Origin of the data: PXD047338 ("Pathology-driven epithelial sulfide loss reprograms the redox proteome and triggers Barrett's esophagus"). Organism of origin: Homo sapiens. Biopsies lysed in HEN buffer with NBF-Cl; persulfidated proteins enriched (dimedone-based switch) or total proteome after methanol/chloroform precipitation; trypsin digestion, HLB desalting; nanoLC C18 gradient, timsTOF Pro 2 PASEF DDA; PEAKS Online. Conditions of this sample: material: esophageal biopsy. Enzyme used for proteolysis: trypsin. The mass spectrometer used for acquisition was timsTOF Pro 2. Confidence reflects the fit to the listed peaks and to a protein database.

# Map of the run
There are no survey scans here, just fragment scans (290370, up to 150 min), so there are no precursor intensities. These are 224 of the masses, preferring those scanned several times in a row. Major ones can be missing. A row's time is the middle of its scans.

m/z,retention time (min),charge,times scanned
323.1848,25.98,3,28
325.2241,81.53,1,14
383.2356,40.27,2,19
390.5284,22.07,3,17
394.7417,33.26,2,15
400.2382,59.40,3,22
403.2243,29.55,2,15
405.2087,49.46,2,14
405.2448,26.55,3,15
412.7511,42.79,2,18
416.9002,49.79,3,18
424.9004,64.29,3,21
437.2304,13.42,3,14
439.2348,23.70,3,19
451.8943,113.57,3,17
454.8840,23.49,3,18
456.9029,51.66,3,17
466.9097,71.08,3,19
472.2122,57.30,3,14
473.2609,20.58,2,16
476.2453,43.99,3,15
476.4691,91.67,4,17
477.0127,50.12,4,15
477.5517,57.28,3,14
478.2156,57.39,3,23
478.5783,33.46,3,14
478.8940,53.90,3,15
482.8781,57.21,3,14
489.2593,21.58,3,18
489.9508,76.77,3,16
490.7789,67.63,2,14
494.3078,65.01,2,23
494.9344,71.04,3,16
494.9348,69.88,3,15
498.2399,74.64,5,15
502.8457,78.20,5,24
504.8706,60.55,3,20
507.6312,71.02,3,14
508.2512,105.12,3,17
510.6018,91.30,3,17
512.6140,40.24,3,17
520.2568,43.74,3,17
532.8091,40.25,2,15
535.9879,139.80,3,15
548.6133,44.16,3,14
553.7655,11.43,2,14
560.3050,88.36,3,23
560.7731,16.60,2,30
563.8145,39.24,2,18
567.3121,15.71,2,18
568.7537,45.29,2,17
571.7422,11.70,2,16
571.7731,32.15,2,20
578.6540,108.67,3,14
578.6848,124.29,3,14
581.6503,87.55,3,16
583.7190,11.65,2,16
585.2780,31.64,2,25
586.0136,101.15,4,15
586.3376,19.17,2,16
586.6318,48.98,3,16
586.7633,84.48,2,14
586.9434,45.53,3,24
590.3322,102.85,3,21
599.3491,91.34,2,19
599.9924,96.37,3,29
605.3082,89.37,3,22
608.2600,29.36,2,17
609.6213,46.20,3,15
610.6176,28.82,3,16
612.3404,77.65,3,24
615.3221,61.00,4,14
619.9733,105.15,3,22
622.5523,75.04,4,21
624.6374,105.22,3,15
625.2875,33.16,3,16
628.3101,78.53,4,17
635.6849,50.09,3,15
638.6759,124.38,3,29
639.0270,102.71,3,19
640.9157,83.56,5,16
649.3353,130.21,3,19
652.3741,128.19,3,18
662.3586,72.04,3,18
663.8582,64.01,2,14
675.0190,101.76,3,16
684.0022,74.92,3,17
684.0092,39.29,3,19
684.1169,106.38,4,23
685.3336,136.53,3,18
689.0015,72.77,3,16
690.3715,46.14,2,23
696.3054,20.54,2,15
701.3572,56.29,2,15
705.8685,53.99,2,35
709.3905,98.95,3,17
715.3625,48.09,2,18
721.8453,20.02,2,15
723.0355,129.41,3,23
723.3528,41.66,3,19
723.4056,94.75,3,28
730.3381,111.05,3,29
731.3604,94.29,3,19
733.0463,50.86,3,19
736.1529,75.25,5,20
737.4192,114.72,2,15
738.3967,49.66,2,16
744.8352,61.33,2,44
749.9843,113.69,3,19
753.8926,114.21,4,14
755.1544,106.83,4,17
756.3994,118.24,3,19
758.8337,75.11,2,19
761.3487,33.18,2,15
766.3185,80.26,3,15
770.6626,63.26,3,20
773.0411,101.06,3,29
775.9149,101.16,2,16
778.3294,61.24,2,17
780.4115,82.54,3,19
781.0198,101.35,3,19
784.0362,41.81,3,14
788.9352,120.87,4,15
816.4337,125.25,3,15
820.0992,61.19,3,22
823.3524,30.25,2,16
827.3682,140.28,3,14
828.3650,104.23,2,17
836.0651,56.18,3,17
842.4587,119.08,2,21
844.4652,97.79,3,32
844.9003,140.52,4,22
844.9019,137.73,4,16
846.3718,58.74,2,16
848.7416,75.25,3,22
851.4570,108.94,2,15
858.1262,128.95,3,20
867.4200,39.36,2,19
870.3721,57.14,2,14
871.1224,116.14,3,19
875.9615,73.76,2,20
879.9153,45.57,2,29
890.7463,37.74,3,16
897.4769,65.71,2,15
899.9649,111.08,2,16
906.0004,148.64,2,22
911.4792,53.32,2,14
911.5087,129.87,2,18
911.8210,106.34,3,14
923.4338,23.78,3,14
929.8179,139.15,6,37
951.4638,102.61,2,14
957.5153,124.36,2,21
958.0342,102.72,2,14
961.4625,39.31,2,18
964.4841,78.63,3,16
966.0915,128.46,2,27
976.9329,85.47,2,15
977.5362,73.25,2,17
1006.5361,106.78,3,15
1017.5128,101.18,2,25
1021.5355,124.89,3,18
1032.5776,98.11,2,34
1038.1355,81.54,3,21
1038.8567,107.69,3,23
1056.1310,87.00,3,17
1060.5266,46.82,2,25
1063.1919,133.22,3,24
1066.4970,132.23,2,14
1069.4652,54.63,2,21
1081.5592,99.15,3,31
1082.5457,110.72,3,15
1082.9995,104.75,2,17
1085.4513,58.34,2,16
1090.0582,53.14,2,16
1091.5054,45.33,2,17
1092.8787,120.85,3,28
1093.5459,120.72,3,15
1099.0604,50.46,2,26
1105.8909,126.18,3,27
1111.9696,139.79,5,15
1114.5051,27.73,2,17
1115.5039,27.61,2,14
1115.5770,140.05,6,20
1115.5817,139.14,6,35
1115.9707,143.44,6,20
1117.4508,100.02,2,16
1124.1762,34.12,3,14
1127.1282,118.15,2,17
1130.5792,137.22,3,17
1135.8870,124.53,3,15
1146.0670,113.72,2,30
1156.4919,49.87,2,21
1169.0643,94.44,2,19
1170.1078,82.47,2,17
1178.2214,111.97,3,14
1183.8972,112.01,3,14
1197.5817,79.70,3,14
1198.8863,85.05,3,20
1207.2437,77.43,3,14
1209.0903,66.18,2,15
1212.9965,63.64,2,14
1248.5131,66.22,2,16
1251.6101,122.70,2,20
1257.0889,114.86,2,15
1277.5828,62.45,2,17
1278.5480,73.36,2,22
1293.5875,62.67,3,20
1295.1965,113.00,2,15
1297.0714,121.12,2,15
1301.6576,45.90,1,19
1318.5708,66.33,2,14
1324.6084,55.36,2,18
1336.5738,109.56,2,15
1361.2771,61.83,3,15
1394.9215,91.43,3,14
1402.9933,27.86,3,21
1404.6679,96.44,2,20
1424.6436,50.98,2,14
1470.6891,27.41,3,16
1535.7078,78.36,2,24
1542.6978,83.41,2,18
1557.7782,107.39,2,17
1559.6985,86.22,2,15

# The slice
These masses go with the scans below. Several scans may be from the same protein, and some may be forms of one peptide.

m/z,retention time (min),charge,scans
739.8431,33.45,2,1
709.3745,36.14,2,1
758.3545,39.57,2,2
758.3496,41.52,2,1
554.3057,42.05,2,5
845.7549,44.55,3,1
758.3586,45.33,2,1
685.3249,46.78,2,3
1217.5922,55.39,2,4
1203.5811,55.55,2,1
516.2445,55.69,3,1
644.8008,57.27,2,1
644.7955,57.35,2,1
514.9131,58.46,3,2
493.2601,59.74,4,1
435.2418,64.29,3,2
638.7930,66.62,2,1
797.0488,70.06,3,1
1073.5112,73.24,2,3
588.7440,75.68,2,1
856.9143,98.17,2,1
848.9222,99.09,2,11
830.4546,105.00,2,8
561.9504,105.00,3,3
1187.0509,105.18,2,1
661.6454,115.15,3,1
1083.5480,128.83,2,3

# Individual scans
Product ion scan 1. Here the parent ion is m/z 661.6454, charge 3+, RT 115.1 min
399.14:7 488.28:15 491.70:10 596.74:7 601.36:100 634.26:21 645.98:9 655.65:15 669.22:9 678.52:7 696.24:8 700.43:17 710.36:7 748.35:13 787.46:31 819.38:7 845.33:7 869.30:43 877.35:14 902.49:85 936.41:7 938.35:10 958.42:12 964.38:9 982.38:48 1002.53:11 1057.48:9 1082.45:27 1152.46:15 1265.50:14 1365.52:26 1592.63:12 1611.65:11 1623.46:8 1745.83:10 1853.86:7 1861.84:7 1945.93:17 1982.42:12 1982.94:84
Putative peptide: no confident match

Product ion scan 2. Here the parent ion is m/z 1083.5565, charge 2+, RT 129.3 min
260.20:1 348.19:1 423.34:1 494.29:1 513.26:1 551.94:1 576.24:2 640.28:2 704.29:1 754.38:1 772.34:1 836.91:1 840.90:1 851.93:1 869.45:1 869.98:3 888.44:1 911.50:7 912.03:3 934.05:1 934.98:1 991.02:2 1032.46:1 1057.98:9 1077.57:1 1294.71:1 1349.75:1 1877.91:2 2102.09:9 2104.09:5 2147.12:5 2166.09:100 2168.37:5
Putative peptide: ADLEM[Oxidation]QIENLKEELAYLK (prob. 0.90)
Ions assigned: 260.20 (y2), 494.29 (y4), 1349.75 (y11), 869.45 (y14^2+), 576.24 (b5), 704.29 (b6), 836.91 (b14^2+)

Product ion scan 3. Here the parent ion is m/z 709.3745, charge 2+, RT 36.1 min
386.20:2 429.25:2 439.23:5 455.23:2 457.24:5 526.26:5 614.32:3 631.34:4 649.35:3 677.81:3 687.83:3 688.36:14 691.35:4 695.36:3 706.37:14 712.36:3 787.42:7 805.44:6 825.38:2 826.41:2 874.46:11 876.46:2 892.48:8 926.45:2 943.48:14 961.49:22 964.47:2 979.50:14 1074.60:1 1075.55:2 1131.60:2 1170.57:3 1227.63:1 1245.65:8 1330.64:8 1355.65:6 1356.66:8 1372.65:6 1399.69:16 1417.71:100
Putative peptide: ATGGGLS[Dehydrated]SVGGGSSTIK (prob. 0.55) or ATGGGLSS[Dehydrated]VGGGSSTIK (prob. 0.30)
The site of the modification is ambiguous.
Ions assigned (top candidate): 649.35 (y7), 706.37 (y8), 805.44 (y9), 892.48 (y10), 961.49 (y11), 1131.60 (y13), 1245.65 (y15), 457.24 (b6), 526.26 (b7), 712.36 (b9), 826.41 (b11), 631.34 (y7-H2O), 688.36 (y8-H2O), 787.42 (y9-H2O), 874.46 (y10-H2O), 943.48 (y11-H2O), 1227.63 (y15-H2O), 614.32 (y15-H2O^2+), 439.23 (b6-H2O), 429.25 (a6)

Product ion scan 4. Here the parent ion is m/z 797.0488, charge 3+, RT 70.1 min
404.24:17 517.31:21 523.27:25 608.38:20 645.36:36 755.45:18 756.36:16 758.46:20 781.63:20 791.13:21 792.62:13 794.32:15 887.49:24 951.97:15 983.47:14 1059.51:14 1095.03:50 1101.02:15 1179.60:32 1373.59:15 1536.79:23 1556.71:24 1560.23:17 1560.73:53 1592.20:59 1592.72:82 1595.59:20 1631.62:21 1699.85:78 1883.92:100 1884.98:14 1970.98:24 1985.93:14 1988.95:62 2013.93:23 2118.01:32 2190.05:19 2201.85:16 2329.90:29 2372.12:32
Putative peptide: AEAESW[Oxidation]YQTKYEELQITAGR (prob. 0.70)
Ions assigned: 517.31 (y5), 645.36 (y6), 758.46 (y7), 887.49 (y8), 1179.60 (y10), 1536.79 (y13), 1699.85 (y14), 1988.95 (y16), 2118.01 (y17), 1059.51 (y17^2+), 1095.03 (y18^2+), 1373.59 (b11), 1985.93 (b16), 1883.92 (y15-H2O), 1970.98 (y16-H2O)

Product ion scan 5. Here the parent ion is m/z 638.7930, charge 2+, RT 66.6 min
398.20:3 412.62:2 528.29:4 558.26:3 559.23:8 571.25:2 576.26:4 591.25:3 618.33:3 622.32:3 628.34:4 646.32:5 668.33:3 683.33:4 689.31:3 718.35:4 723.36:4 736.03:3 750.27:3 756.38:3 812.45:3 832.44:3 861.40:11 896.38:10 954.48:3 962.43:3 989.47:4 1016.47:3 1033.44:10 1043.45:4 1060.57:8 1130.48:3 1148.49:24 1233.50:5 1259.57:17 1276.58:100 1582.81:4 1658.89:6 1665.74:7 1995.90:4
Putative peptide: KDAEDW[Trp->Kynurenin]FFSK (prob. 0.90)
Ions assigned: 718.35 (y5), 962.43 (y7), 1033.44 (y8), 1148.49 (y9), 559.23 (b5), 896.38 (b7), 1043.45 (b8), 1130.48 (b9), 1276.58 (parent)

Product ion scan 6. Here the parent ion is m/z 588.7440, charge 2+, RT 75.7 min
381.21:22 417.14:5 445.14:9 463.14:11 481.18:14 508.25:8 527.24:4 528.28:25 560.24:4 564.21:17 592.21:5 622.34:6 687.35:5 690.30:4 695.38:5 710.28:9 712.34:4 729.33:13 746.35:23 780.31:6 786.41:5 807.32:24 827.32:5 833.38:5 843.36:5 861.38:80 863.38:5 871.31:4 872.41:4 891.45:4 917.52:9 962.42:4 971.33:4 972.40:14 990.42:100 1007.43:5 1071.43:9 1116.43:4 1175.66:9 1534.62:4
Putative peptide: DAEDW[Dioxidation]FFSK (prob. 0.90)
Ions assigned: 381.21 (y3), 528.28 (y4), 746.35 (y5), 861.38 (y6), 990.42 (y7), 729.33 (y5-NH3), 843.36 (y6-H2O), 972.40 (y7-H2O)

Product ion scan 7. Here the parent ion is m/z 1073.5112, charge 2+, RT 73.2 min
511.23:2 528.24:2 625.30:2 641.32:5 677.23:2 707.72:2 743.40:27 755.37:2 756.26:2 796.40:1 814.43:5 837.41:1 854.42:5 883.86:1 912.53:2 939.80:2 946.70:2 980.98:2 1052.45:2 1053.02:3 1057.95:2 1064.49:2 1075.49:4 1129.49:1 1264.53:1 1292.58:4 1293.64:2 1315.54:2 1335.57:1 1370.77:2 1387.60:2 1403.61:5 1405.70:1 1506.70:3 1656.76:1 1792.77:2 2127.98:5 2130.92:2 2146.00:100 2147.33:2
Putative peptide: GQVGGEINVEM[Dioxidation]DAAPGVDLSR (prob. 0.40)
Ions assigned: 743.40 (y7), 814.43 (y8), 1292.58 (y12), 980.98 (y19^2+), 528.24 (b6), 641.32 (b7), 755.37 (b8), 854.42 (b9), 1403.61 (b14), 1656.76 (b17), 837.41 (b9-NH3), 1129.49 (b11-NH3), 1315.54 (b13-NH3), 1064.49 (parent-H2O^2+), 2146.00 (parent)

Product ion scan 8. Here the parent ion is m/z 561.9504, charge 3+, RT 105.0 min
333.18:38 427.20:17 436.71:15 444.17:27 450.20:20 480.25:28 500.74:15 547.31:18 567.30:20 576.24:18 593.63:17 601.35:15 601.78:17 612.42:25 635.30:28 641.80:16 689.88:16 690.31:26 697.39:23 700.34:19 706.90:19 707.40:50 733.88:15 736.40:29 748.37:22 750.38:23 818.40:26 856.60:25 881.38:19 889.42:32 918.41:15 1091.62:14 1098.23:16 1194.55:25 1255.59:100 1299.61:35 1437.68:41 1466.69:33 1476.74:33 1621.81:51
Putative peptide: ALTVPELTQQVFDAK plus an aluminium ion in place of three protons (+23.958 Da), site not determined (prob. 0.90)
Ions assigned: 480.25 (y4), 601.78 (y10^2+), 1299.61 (y11), 750.38 (y13^2+), 635.30 (b6), 748.37 (b7), 1466.69 (b13), 818.40 (y7-NH3), 641.80 (y11-NH3^2+)

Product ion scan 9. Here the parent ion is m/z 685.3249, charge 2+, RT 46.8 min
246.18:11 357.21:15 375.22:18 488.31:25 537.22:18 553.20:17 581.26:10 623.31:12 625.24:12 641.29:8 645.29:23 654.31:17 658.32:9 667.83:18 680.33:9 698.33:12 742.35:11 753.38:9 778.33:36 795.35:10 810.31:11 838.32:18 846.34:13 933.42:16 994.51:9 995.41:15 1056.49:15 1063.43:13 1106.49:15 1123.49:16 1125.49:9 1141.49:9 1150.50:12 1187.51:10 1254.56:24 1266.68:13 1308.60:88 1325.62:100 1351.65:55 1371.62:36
Putative peptide: ALEEANTELEVK + an aluminium ion in place of three protons (+23.958 Da) (site open) (prob. 0.40)
Ions assigned: 246.18 (y2), 375.22 (y3), 488.31 (y4), 742.35 (y6), 1056.49 (y9), 995.41 (b9), 357.21 (y3-H2O), 641.29 (y11-NH3^2+)

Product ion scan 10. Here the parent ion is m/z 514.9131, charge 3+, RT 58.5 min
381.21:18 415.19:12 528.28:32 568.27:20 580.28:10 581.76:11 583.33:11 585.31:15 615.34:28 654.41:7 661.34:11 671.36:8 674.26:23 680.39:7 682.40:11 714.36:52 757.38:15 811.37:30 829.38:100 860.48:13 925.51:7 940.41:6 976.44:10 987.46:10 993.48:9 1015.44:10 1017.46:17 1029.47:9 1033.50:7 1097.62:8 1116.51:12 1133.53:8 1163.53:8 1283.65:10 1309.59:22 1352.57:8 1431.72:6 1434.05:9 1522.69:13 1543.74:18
Putative peptide: NRKDAEDWFFSK (prob. 0.95)
Ions assigned: 381.21 (y3), 528.28 (y4), 1029.47 (y8), 585.31 (b5), 829.38 (b7), 415.19 (b7^2+), 1015.44 (b8), 581.76 (b9^2+), 1309.59 (b10), 940.41 (y7-H2O), 811.37 (b7-H2O), 987.46 (a8)

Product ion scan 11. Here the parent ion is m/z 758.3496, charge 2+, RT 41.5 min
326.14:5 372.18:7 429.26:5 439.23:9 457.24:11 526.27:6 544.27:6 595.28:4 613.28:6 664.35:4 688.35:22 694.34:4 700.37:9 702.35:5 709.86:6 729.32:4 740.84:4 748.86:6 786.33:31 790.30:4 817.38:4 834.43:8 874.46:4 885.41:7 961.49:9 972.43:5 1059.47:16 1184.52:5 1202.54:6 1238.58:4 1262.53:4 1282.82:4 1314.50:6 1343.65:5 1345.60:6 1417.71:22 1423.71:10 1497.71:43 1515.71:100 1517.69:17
Putative peptide: ATGGGLSSVGGGSS[Phospho]TIK (prob. 0.35) or ATGGGLSSVGGGS[Phospho]STIK (prob. 0.35) or ATGGGLSSVGGGSST[Phospho]IK (prob. 0.15)
The site of the modification is ambiguous.
Ions assigned (top candidate): 729.32 (y7), 786.33 (y8), 885.41 (y9), 972.43 (y10), 1059.47 (y11), 457.24 (b6), 544.27 (b7), 688.35 (y8-H3PO4), 874.46 (y10-H3PO4), 961.49 (y11-H3PO4), 326.14 (b5-H2O), 439.23 (b6-H2O), 526.27 (b7-H2O), 613.28 (b8-H2O), 1515.71 (parent)

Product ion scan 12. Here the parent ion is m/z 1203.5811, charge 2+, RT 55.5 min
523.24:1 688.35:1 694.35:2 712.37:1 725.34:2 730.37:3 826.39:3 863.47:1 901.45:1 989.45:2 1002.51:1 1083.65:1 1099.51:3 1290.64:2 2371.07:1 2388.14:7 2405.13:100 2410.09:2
Putative peptide: ATGGGLSSVGGGSSTIKYTTTSSSSR (prob. 0.60)
Ions assigned: 523.24 (y5), 725.34 (y7), 826.39 (y8), 989.45 (y9), 730.37 (b9), 901.45 (b12), 1099.51 (y10-H2O), 712.37 (b9-H2O)

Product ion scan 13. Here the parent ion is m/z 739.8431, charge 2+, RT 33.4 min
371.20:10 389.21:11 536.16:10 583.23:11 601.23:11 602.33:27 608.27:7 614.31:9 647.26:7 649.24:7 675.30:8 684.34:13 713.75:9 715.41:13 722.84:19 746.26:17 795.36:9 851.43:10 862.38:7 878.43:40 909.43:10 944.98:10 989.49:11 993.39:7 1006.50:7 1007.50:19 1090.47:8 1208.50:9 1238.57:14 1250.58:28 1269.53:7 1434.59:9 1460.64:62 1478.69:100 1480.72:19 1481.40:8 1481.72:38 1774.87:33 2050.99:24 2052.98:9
Putative peptide: EVDEQM[Dioxidation]LNVQNK (prob. 0.90)
Ions assigned: 389.21 (y3), 602.33 (y5), 715.41 (y6), 878.43 (y7), 1006.50 (y8), 1250.58 (y10), 1090.47 (b9), 371.20 (y3-H2O), 989.49 (y8-NH3), 583.23 (b5-H2O), 746.26 (b6-H2O)

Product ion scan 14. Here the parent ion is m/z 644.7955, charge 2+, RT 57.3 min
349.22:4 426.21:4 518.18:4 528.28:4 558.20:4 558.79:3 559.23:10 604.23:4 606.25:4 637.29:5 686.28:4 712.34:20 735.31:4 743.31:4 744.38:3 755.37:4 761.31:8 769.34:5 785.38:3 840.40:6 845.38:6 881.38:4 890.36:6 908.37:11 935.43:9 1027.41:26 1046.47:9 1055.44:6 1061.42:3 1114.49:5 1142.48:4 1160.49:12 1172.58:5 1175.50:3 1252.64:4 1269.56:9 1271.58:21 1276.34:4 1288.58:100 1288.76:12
Relative to scan 5, the neutral mass is about 12.00 Da heavier. The peaks in common include scan 5's b5. Moved by the same mass: that scan's b7 to 908.37, b8 to 1055.44, b9 to 1142.48, y9 to 1160.49.
Putative peptide: KDAEDW[Oxidation]FFSK (prob. 0.90)
Ions assigned: 528.28 (y4), 845.38 (y6), 1160.49 (y9), 559.23 (b5), 761.31 (b6), 908.37 (b7), 1055.44 (b8), 1142.48 (b9), 712.34 (y5-H2O), 743.31 (b6-H2O), 890.36 (b7-H2O), 1288.58 (parent)

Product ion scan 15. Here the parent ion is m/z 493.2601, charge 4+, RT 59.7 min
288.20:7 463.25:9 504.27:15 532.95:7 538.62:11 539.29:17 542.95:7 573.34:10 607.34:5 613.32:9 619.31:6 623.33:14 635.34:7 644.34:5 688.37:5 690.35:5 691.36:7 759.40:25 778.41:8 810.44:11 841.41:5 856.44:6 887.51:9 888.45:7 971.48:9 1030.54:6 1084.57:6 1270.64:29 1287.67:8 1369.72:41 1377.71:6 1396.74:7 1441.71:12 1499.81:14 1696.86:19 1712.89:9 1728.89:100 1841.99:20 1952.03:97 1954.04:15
Putative peptide: QLDNIVGERGRLDSELR (prob. 0.99)
Ions assigned: 288.20 (y2), 504.27 (y4), 619.31 (y5), 1287.67 (y11), 644.34 (y11^2+), 1499.81 (y13), 538.62 (y14^3+), 1728.89 (y15), 1841.99 (y16), 1084.57 (y9-NH3), 1270.64 (y11-NH3), 635.34 (y11-H2O^2+), 1369.72 (y12-NH3), 856.44 (y15-NH3^2+)

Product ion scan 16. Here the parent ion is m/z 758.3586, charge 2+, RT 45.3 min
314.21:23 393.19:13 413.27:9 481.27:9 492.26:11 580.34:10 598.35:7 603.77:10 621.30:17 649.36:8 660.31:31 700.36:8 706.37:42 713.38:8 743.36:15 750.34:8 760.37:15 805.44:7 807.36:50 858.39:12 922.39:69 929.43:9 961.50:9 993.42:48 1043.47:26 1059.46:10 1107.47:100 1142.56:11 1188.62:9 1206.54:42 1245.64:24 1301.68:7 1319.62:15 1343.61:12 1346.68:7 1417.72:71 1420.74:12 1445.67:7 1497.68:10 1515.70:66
Putative peptide: ATGGGLS[Phospho]SVGGGSSTIK (prob. 0.75) or ATGGGLSS[Phospho]VGGGSSTIK (prob. 0.15)
The site of the modification is ambiguous.
Ions assigned (top candidate): 649.36 (y7), 706.37 (y8), 805.44 (y9), 1059.46 (y11), 1343.61 (y15), 961.50 (y11-H3PO4), 1188.62 (y14-H3PO4), 1245.64 (y15-H3PO4), 1346.68 (y16-H3PO4), 1515.70 (parent)

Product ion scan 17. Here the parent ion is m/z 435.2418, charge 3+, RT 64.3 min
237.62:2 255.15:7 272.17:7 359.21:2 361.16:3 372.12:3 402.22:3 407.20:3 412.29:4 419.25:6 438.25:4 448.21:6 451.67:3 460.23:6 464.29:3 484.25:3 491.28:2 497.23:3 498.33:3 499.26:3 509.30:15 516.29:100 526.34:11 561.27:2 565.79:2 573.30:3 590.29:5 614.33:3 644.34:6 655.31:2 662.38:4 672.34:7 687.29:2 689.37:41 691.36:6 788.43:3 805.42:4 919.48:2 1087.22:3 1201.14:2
Putative peptide: KLAVNM[Dioxidation]VPFPR (prob. 0.90)
Ions assigned: 272.17 (y2), 419.25 (y3), 516.29 (y4), 412.29 (b4), 526.34 (b5), 689.37 (b6), 788.43 (b7), 255.15 (y2-NH3), 402.22 (y3-NH3), 499.26 (y4-NH3), 509.30 (b5-NH3), 672.34 (b6-NH3)

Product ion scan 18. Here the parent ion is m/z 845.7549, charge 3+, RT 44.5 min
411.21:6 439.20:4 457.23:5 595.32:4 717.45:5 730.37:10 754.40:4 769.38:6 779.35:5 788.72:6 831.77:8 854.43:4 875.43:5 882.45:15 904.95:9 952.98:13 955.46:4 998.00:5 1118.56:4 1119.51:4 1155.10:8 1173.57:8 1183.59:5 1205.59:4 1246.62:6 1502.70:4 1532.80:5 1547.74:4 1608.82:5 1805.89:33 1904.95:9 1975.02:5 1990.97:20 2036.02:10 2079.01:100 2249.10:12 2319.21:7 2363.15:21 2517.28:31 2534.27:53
Putative peptide: ATGGGLSSVGGGSSTIKYTTTSSSSR[Deamidated]K (prob. 0.35)
Ions assigned: 854.43 (y8), 955.46 (y9), 1246.62 (y11), 1805.89 (y18), 1904.95 (y19), 952.98 (y19^2+), 2079.01 (y21), 2249.10 (y23), 2363.15 (y25), 730.37 (b9), 1173.57 (y25-NH3^2+), 769.38 (b10-H2O)

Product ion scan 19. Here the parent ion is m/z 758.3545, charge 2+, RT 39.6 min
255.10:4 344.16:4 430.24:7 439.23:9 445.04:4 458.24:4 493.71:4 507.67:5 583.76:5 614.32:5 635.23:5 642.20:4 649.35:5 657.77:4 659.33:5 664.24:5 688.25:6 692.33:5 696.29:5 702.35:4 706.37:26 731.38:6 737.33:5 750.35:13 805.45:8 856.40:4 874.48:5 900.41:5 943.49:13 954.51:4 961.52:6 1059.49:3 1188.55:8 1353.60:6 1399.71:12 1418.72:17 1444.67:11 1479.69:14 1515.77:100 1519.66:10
Putative peptide: ATGGGLSS[Phospho]VGGGSSTIK (prob. 0.60) or ATGGGLS[Phospho]SVGGGSSTIK (prob. 0.25)
The site of the modification is ambiguous.
Ions assigned (top candidate): 649.35 (y7), 706.37 (y8), 805.45 (y9), 1059.49 (y11), 1444.67 (y16), 344.16 (b5), 439.23 (b6-H2O)

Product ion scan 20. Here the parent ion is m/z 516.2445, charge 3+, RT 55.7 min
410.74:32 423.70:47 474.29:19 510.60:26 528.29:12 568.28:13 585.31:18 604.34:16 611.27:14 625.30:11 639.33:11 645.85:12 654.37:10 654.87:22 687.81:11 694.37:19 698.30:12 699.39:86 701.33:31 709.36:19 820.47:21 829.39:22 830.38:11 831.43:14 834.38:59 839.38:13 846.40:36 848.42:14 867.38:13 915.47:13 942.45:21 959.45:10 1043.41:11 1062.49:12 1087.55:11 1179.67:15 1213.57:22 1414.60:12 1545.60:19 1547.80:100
Putative peptide: NRKDAEDW[Trp->Kynurenin]FFSK (prob. 0.35)
Ions assigned: 528.29 (y4), 585.31 (b5), 829.39 (b7), 701.33 (y5-NH3), 568.28 (b5-NH3)

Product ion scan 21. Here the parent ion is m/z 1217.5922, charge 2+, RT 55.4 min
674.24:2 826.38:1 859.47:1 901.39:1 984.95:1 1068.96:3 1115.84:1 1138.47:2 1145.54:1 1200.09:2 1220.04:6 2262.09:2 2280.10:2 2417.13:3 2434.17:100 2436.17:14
Putative peptide: ATGGGLSSVGGGSSTIK[Formyl]YTTTSSSSR (prob. 0.25)
Ions assigned: 826.38 (y8), 1145.54 (y10), 2262.09 (y24), 2434.17 (parent)

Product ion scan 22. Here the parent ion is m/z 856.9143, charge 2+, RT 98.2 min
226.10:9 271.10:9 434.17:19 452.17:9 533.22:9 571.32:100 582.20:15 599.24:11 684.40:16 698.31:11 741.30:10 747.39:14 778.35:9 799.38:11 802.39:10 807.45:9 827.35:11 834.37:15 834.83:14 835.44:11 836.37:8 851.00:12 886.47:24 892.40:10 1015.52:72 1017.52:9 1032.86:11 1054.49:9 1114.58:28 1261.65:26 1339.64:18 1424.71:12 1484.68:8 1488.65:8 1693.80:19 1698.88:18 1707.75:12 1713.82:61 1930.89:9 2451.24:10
Putative peptide: NSSYFVEW[Oxidation]IPNNVK (prob. 0.90)
Ions assigned: 571.32 (y5), 684.40 (y6), 886.47 (y7), 1015.52 (y8), 1114.58 (y9), 1261.65 (y10), 1424.71 (y11), 452.17 (b4), 599.24 (b5), 698.31 (b6), 827.35 (b7), 271.10 (b3-H2O)

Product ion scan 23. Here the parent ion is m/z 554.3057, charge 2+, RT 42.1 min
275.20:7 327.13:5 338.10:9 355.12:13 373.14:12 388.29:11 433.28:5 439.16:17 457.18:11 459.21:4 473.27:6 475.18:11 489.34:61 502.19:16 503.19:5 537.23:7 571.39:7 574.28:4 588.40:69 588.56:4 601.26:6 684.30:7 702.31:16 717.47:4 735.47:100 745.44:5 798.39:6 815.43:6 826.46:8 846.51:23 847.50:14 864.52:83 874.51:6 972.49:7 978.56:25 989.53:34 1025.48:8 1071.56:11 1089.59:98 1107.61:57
Putative peptide: DQEVFLKTK (prob. 0.65) or DQEFVLKTK (prob. 0.25)
The order of two neighbouring residues is in doubt.
Ions assigned (top candidate): 489.34 (y4), 735.47 (y6), 864.52 (y7), 373.14 (b3), 717.47 (y6-H2O), 846.51 (y7-H2O), 847.50 (y7-NH3), 355.12 (b3-H2O), 601.26 (b5-H2O), 1107.61 (parent)

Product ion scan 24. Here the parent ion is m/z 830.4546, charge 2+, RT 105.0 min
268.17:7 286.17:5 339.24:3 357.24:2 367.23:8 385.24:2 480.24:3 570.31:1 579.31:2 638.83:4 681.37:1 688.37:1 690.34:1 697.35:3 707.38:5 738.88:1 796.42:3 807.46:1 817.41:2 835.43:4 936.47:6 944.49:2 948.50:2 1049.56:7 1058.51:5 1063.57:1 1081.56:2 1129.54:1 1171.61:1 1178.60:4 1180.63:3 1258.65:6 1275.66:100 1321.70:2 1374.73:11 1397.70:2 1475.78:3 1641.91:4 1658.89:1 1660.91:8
Putative peptide: ALTVPELTQQVFDAK (prob. 0.99)
Ions assigned: 480.24 (y4), 579.31 (y5), 707.38 (y6), 835.43 (y7), 936.47 (y8), 1049.56 (y9), 1178.60 (y10), 1275.66 (y11), 1374.73 (y12), 1475.78 (y13), 286.17 (b3), 385.24 (b4), 690.34 (y6-NH3), 817.41 (y7-H2O), 1258.65 (y11-NH3), 268.17 (b3-H2O), 367.23 (b4-H2O), 807.46 (b8-H2O), 1063.57 (b10-H2O), 697.35 (int(PELTQQ))

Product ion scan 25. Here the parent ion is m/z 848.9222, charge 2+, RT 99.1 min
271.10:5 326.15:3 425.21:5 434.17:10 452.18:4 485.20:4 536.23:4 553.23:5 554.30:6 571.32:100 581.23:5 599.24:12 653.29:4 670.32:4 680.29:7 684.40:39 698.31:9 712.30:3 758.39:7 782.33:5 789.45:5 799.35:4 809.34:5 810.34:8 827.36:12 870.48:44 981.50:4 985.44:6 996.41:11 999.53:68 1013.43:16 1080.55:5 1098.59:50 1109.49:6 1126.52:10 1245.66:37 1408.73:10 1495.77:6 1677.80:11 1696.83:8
Relative to scan 22, this peptide measures about 15.98 Da lighter. Recurring here: that scan's b4, b5, b6, b7, y5 and y6. Shifted by that mass: scan 22's y7 to 870.48, y8 to 999.53, y9 to 1098.59, y10 to 1245.66, y11 to 1408.73.
Putative peptide: NSSYFVEWIPNNVK (prob. 0.99)
Ions assigned: 571.32 (y5), 684.40 (y6), 870.48 (y7), 999.53 (y8), 1098.59 (y9), 1245.66 (y10), 1408.73 (y11), 1495.77 (y12), 452.18 (b4), 599.24 (b5), 698.31 (b6), 827.36 (b7), 1013.43 (b8), 1126.52 (b9), 554.30 (y5-NH3), 981.50 (y8-H2O), 271.10 (b3-H2O), 434.17 (b4-H2O), 581.23 (b5-H2O), 680.29 (b6-H2O), 809.34 (b7-H2O), 810.34 (b7-NH3), 996.41 (b8-NH3), 1109.49 (b9-NH3), 670.32 (a6), 985.44 (a8), 1696.83 (parent), 326.15 (int(PNN)), 425.21 (int(PNNV))

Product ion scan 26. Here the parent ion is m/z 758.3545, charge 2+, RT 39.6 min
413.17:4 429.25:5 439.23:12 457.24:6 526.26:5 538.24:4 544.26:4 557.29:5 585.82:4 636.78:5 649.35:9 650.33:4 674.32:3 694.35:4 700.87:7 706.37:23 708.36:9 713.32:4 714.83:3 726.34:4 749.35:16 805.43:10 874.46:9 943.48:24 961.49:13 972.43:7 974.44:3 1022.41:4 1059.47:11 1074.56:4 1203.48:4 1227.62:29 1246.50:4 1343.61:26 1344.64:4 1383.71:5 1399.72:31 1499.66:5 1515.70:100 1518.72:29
Putative peptide: ATGGGLSS[Phospho]VGGGSSTIK (prob. 0.90)
Ions assigned: 649.35 (y7), 706.37 (y8), 805.43 (y9), 972.43 (y10), 1059.47 (y11), 1343.61 (y15), 457.24 (b6), 544.26 (b7), 874.46 (y10-H3PO4), 961.49 (y11-H3PO4), 1074.56 (y12-H3PO4), 439.23 (b6-H2O), 526.26 (b7-H2O), 749.35 (parent-H2O^2+), 1515.70 (parent)

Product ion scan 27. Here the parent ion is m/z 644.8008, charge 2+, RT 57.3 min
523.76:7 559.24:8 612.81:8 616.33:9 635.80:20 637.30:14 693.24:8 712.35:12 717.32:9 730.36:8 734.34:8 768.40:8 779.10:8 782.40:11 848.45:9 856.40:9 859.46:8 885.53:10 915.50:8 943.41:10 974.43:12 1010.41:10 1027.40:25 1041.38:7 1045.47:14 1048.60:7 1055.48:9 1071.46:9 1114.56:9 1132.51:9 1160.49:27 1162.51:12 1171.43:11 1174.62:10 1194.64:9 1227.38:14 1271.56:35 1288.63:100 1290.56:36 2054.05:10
Putative peptide: KDAEDW[Oxidation]FFSK (prob. 0.35)
Ions assigned: 730.36 (y5), 974.43 (y7), 1045.47 (y8), 1160.49 (y9), 559.24 (b5), 712.35 (y5-H2O), 635.80 (parent-H2O^2+)

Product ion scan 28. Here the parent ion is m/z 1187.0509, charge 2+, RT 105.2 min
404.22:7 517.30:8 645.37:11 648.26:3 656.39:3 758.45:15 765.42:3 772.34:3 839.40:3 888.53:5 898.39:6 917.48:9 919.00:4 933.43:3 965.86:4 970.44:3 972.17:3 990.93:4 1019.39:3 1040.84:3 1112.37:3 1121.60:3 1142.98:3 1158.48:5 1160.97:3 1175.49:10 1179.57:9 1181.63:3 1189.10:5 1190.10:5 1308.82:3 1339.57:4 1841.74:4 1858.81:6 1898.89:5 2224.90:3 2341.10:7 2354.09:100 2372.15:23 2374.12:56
Putative peptide: AEAESWYQTKYEELQITAGR (prob. 0.60)
Ions assigned: 404.22 (y4), 517.30 (y5), 645.37 (y6), 758.45 (y7), 1339.57 (b11-H2O)

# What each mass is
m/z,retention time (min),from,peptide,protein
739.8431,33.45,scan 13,EVDEQM[Dioxidation]LNVQNK,TUBB (or a close relative)
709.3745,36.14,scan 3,ATGGGLS[Dehydrated]SVGGGSSTIK (site uncertain),"KRT6B (or a close relative), a contaminant"
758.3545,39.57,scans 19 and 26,ATGGGLSS[Phospho]VGGGSSTIK,"KRT6B (or a close relative), a contaminant"
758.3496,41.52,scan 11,ATGGGLSSVGGGSS[Phospho]TIK (site uncertain),"KRT6B (or a close relative), a contaminant"
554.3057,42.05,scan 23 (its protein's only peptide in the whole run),DQEVFLKTK (uncertain),"MXRA5, if the peptide is right (rests on one peptide)"
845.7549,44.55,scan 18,ATGGGLSSVGGGSSTIKYTTTSSSSR[Deamidated]K (only a guess),"KRT6B (or a close relative), a contaminant, if the peptide is right"
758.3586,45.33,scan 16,ATGGGLS[Phospho]SVGGGSSTIK (site uncertain),"KRT6B (or a close relative), a contaminant"
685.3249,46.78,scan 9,ALEEANTELEVK + an aluminium ion in place of three protons (+23.958 Da) (site open) (only a guess),"KRT17 (or a close relative), a contaminant, if the peptide is right"
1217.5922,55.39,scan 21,ATGGGLSSVGGGSSTIK[Formyl]YTTTSSSSR (only a guess),"KRT6B (or a close relative), a contaminant, if the peptide is right"
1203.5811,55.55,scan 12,ATGGGLSSVGGGSSTIKYTTTSSSSR (uncertain),"KRT6B (or a close relative), a contaminant, if the peptide is right"
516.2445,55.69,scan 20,NRKDAEDW[Trp->Kynurenin]FFSK (only a guess),"KRT17 (or a close relative), a contaminant, if the peptide is right"
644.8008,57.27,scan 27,KDAEDW[Oxidation]FFSK (only a guess),"KRT17 (or a close relative), a contaminant, if the peptide is right"
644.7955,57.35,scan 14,KDAEDW[Oxidation]FFSK,"KRT17 (or a close relative), a contaminant"
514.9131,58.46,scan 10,NRKDAEDWFFSK,"KRT17 (or a close relative), a contaminant"
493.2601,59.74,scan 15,QLDNIVGERGRLDSELR,"KRT6B (or a close relative), a contaminant"
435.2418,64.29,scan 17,KLAVNM[Dioxidation]VPFPR,TUBB (or a close relative)
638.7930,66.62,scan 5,KDAEDW[Trp->Kynurenin]FFSK,"KRT17 (or a close relative), a contaminant"
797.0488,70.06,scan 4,AEAESW[Oxidation]YQTKYEELQITAGR (uncertain),"KRT6B (or a close relative), a contaminant, if the peptide is right"
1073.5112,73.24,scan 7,GQVGGEINVEM[Dioxidation]DAAPGVDLSR (only a guess),"KRT17 (or a close relative), a contaminant, if the peptide is right"
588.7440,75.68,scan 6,DAEDW[Dioxidation]FFSK,"KRT17 (or a close relative), a contaminant"
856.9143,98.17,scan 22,NSSYFVEW[Oxidation]IPNNVK,TUBB (or a close relative)
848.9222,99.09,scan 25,NSSYFVEWIPNNVK,TUBB (or a close relative)
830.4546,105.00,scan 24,ALTVPELTQQVFDAK,TUBB
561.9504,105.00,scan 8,ALTVPELTQQVFDAK + an aluminium ion in place of three protons (+23.958 Da) (site open),TUBB
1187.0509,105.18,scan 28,AEAESWYQTKYEELQITAGR (uncertain),"KRT6B (or a close relative), a contaminant, if the peptide is right"
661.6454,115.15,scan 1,unassigned,-
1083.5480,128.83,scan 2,ADLEM[Oxidation]QIENLKEELAYLK,"KRT17 (or a close relative), a contaminant"

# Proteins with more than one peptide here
- Scans 2, 5, 6, 10 and 14: 4 peptides of Keratin, type I cytoskeletal 17 (KRT17, Q04695), a common contaminant. These scans cover residues 202-219 and 267-278 of its 432 residues. Scans 7, 9, 20 and 27 may belong here too.
- Scans 3, 11, 15, 16, 19 and 26: 2 peptides of Keratin, type II cytoskeletal 6B (KRT6B, P04259), a common contaminant. These scans cover residues 224-240 and 534-550 of its 564 residues. Scans 4, 12, 18, 21 and 28 may belong here too.
- Scans 8, 13, 17, 22, 24 and 25: 4 peptides of Tubulin beta chain (TUBB, P07437). These scans cover residues 252-262, 283-297 and 325-350 of its 444 residues. 3 of the peptides could also come from a close relative.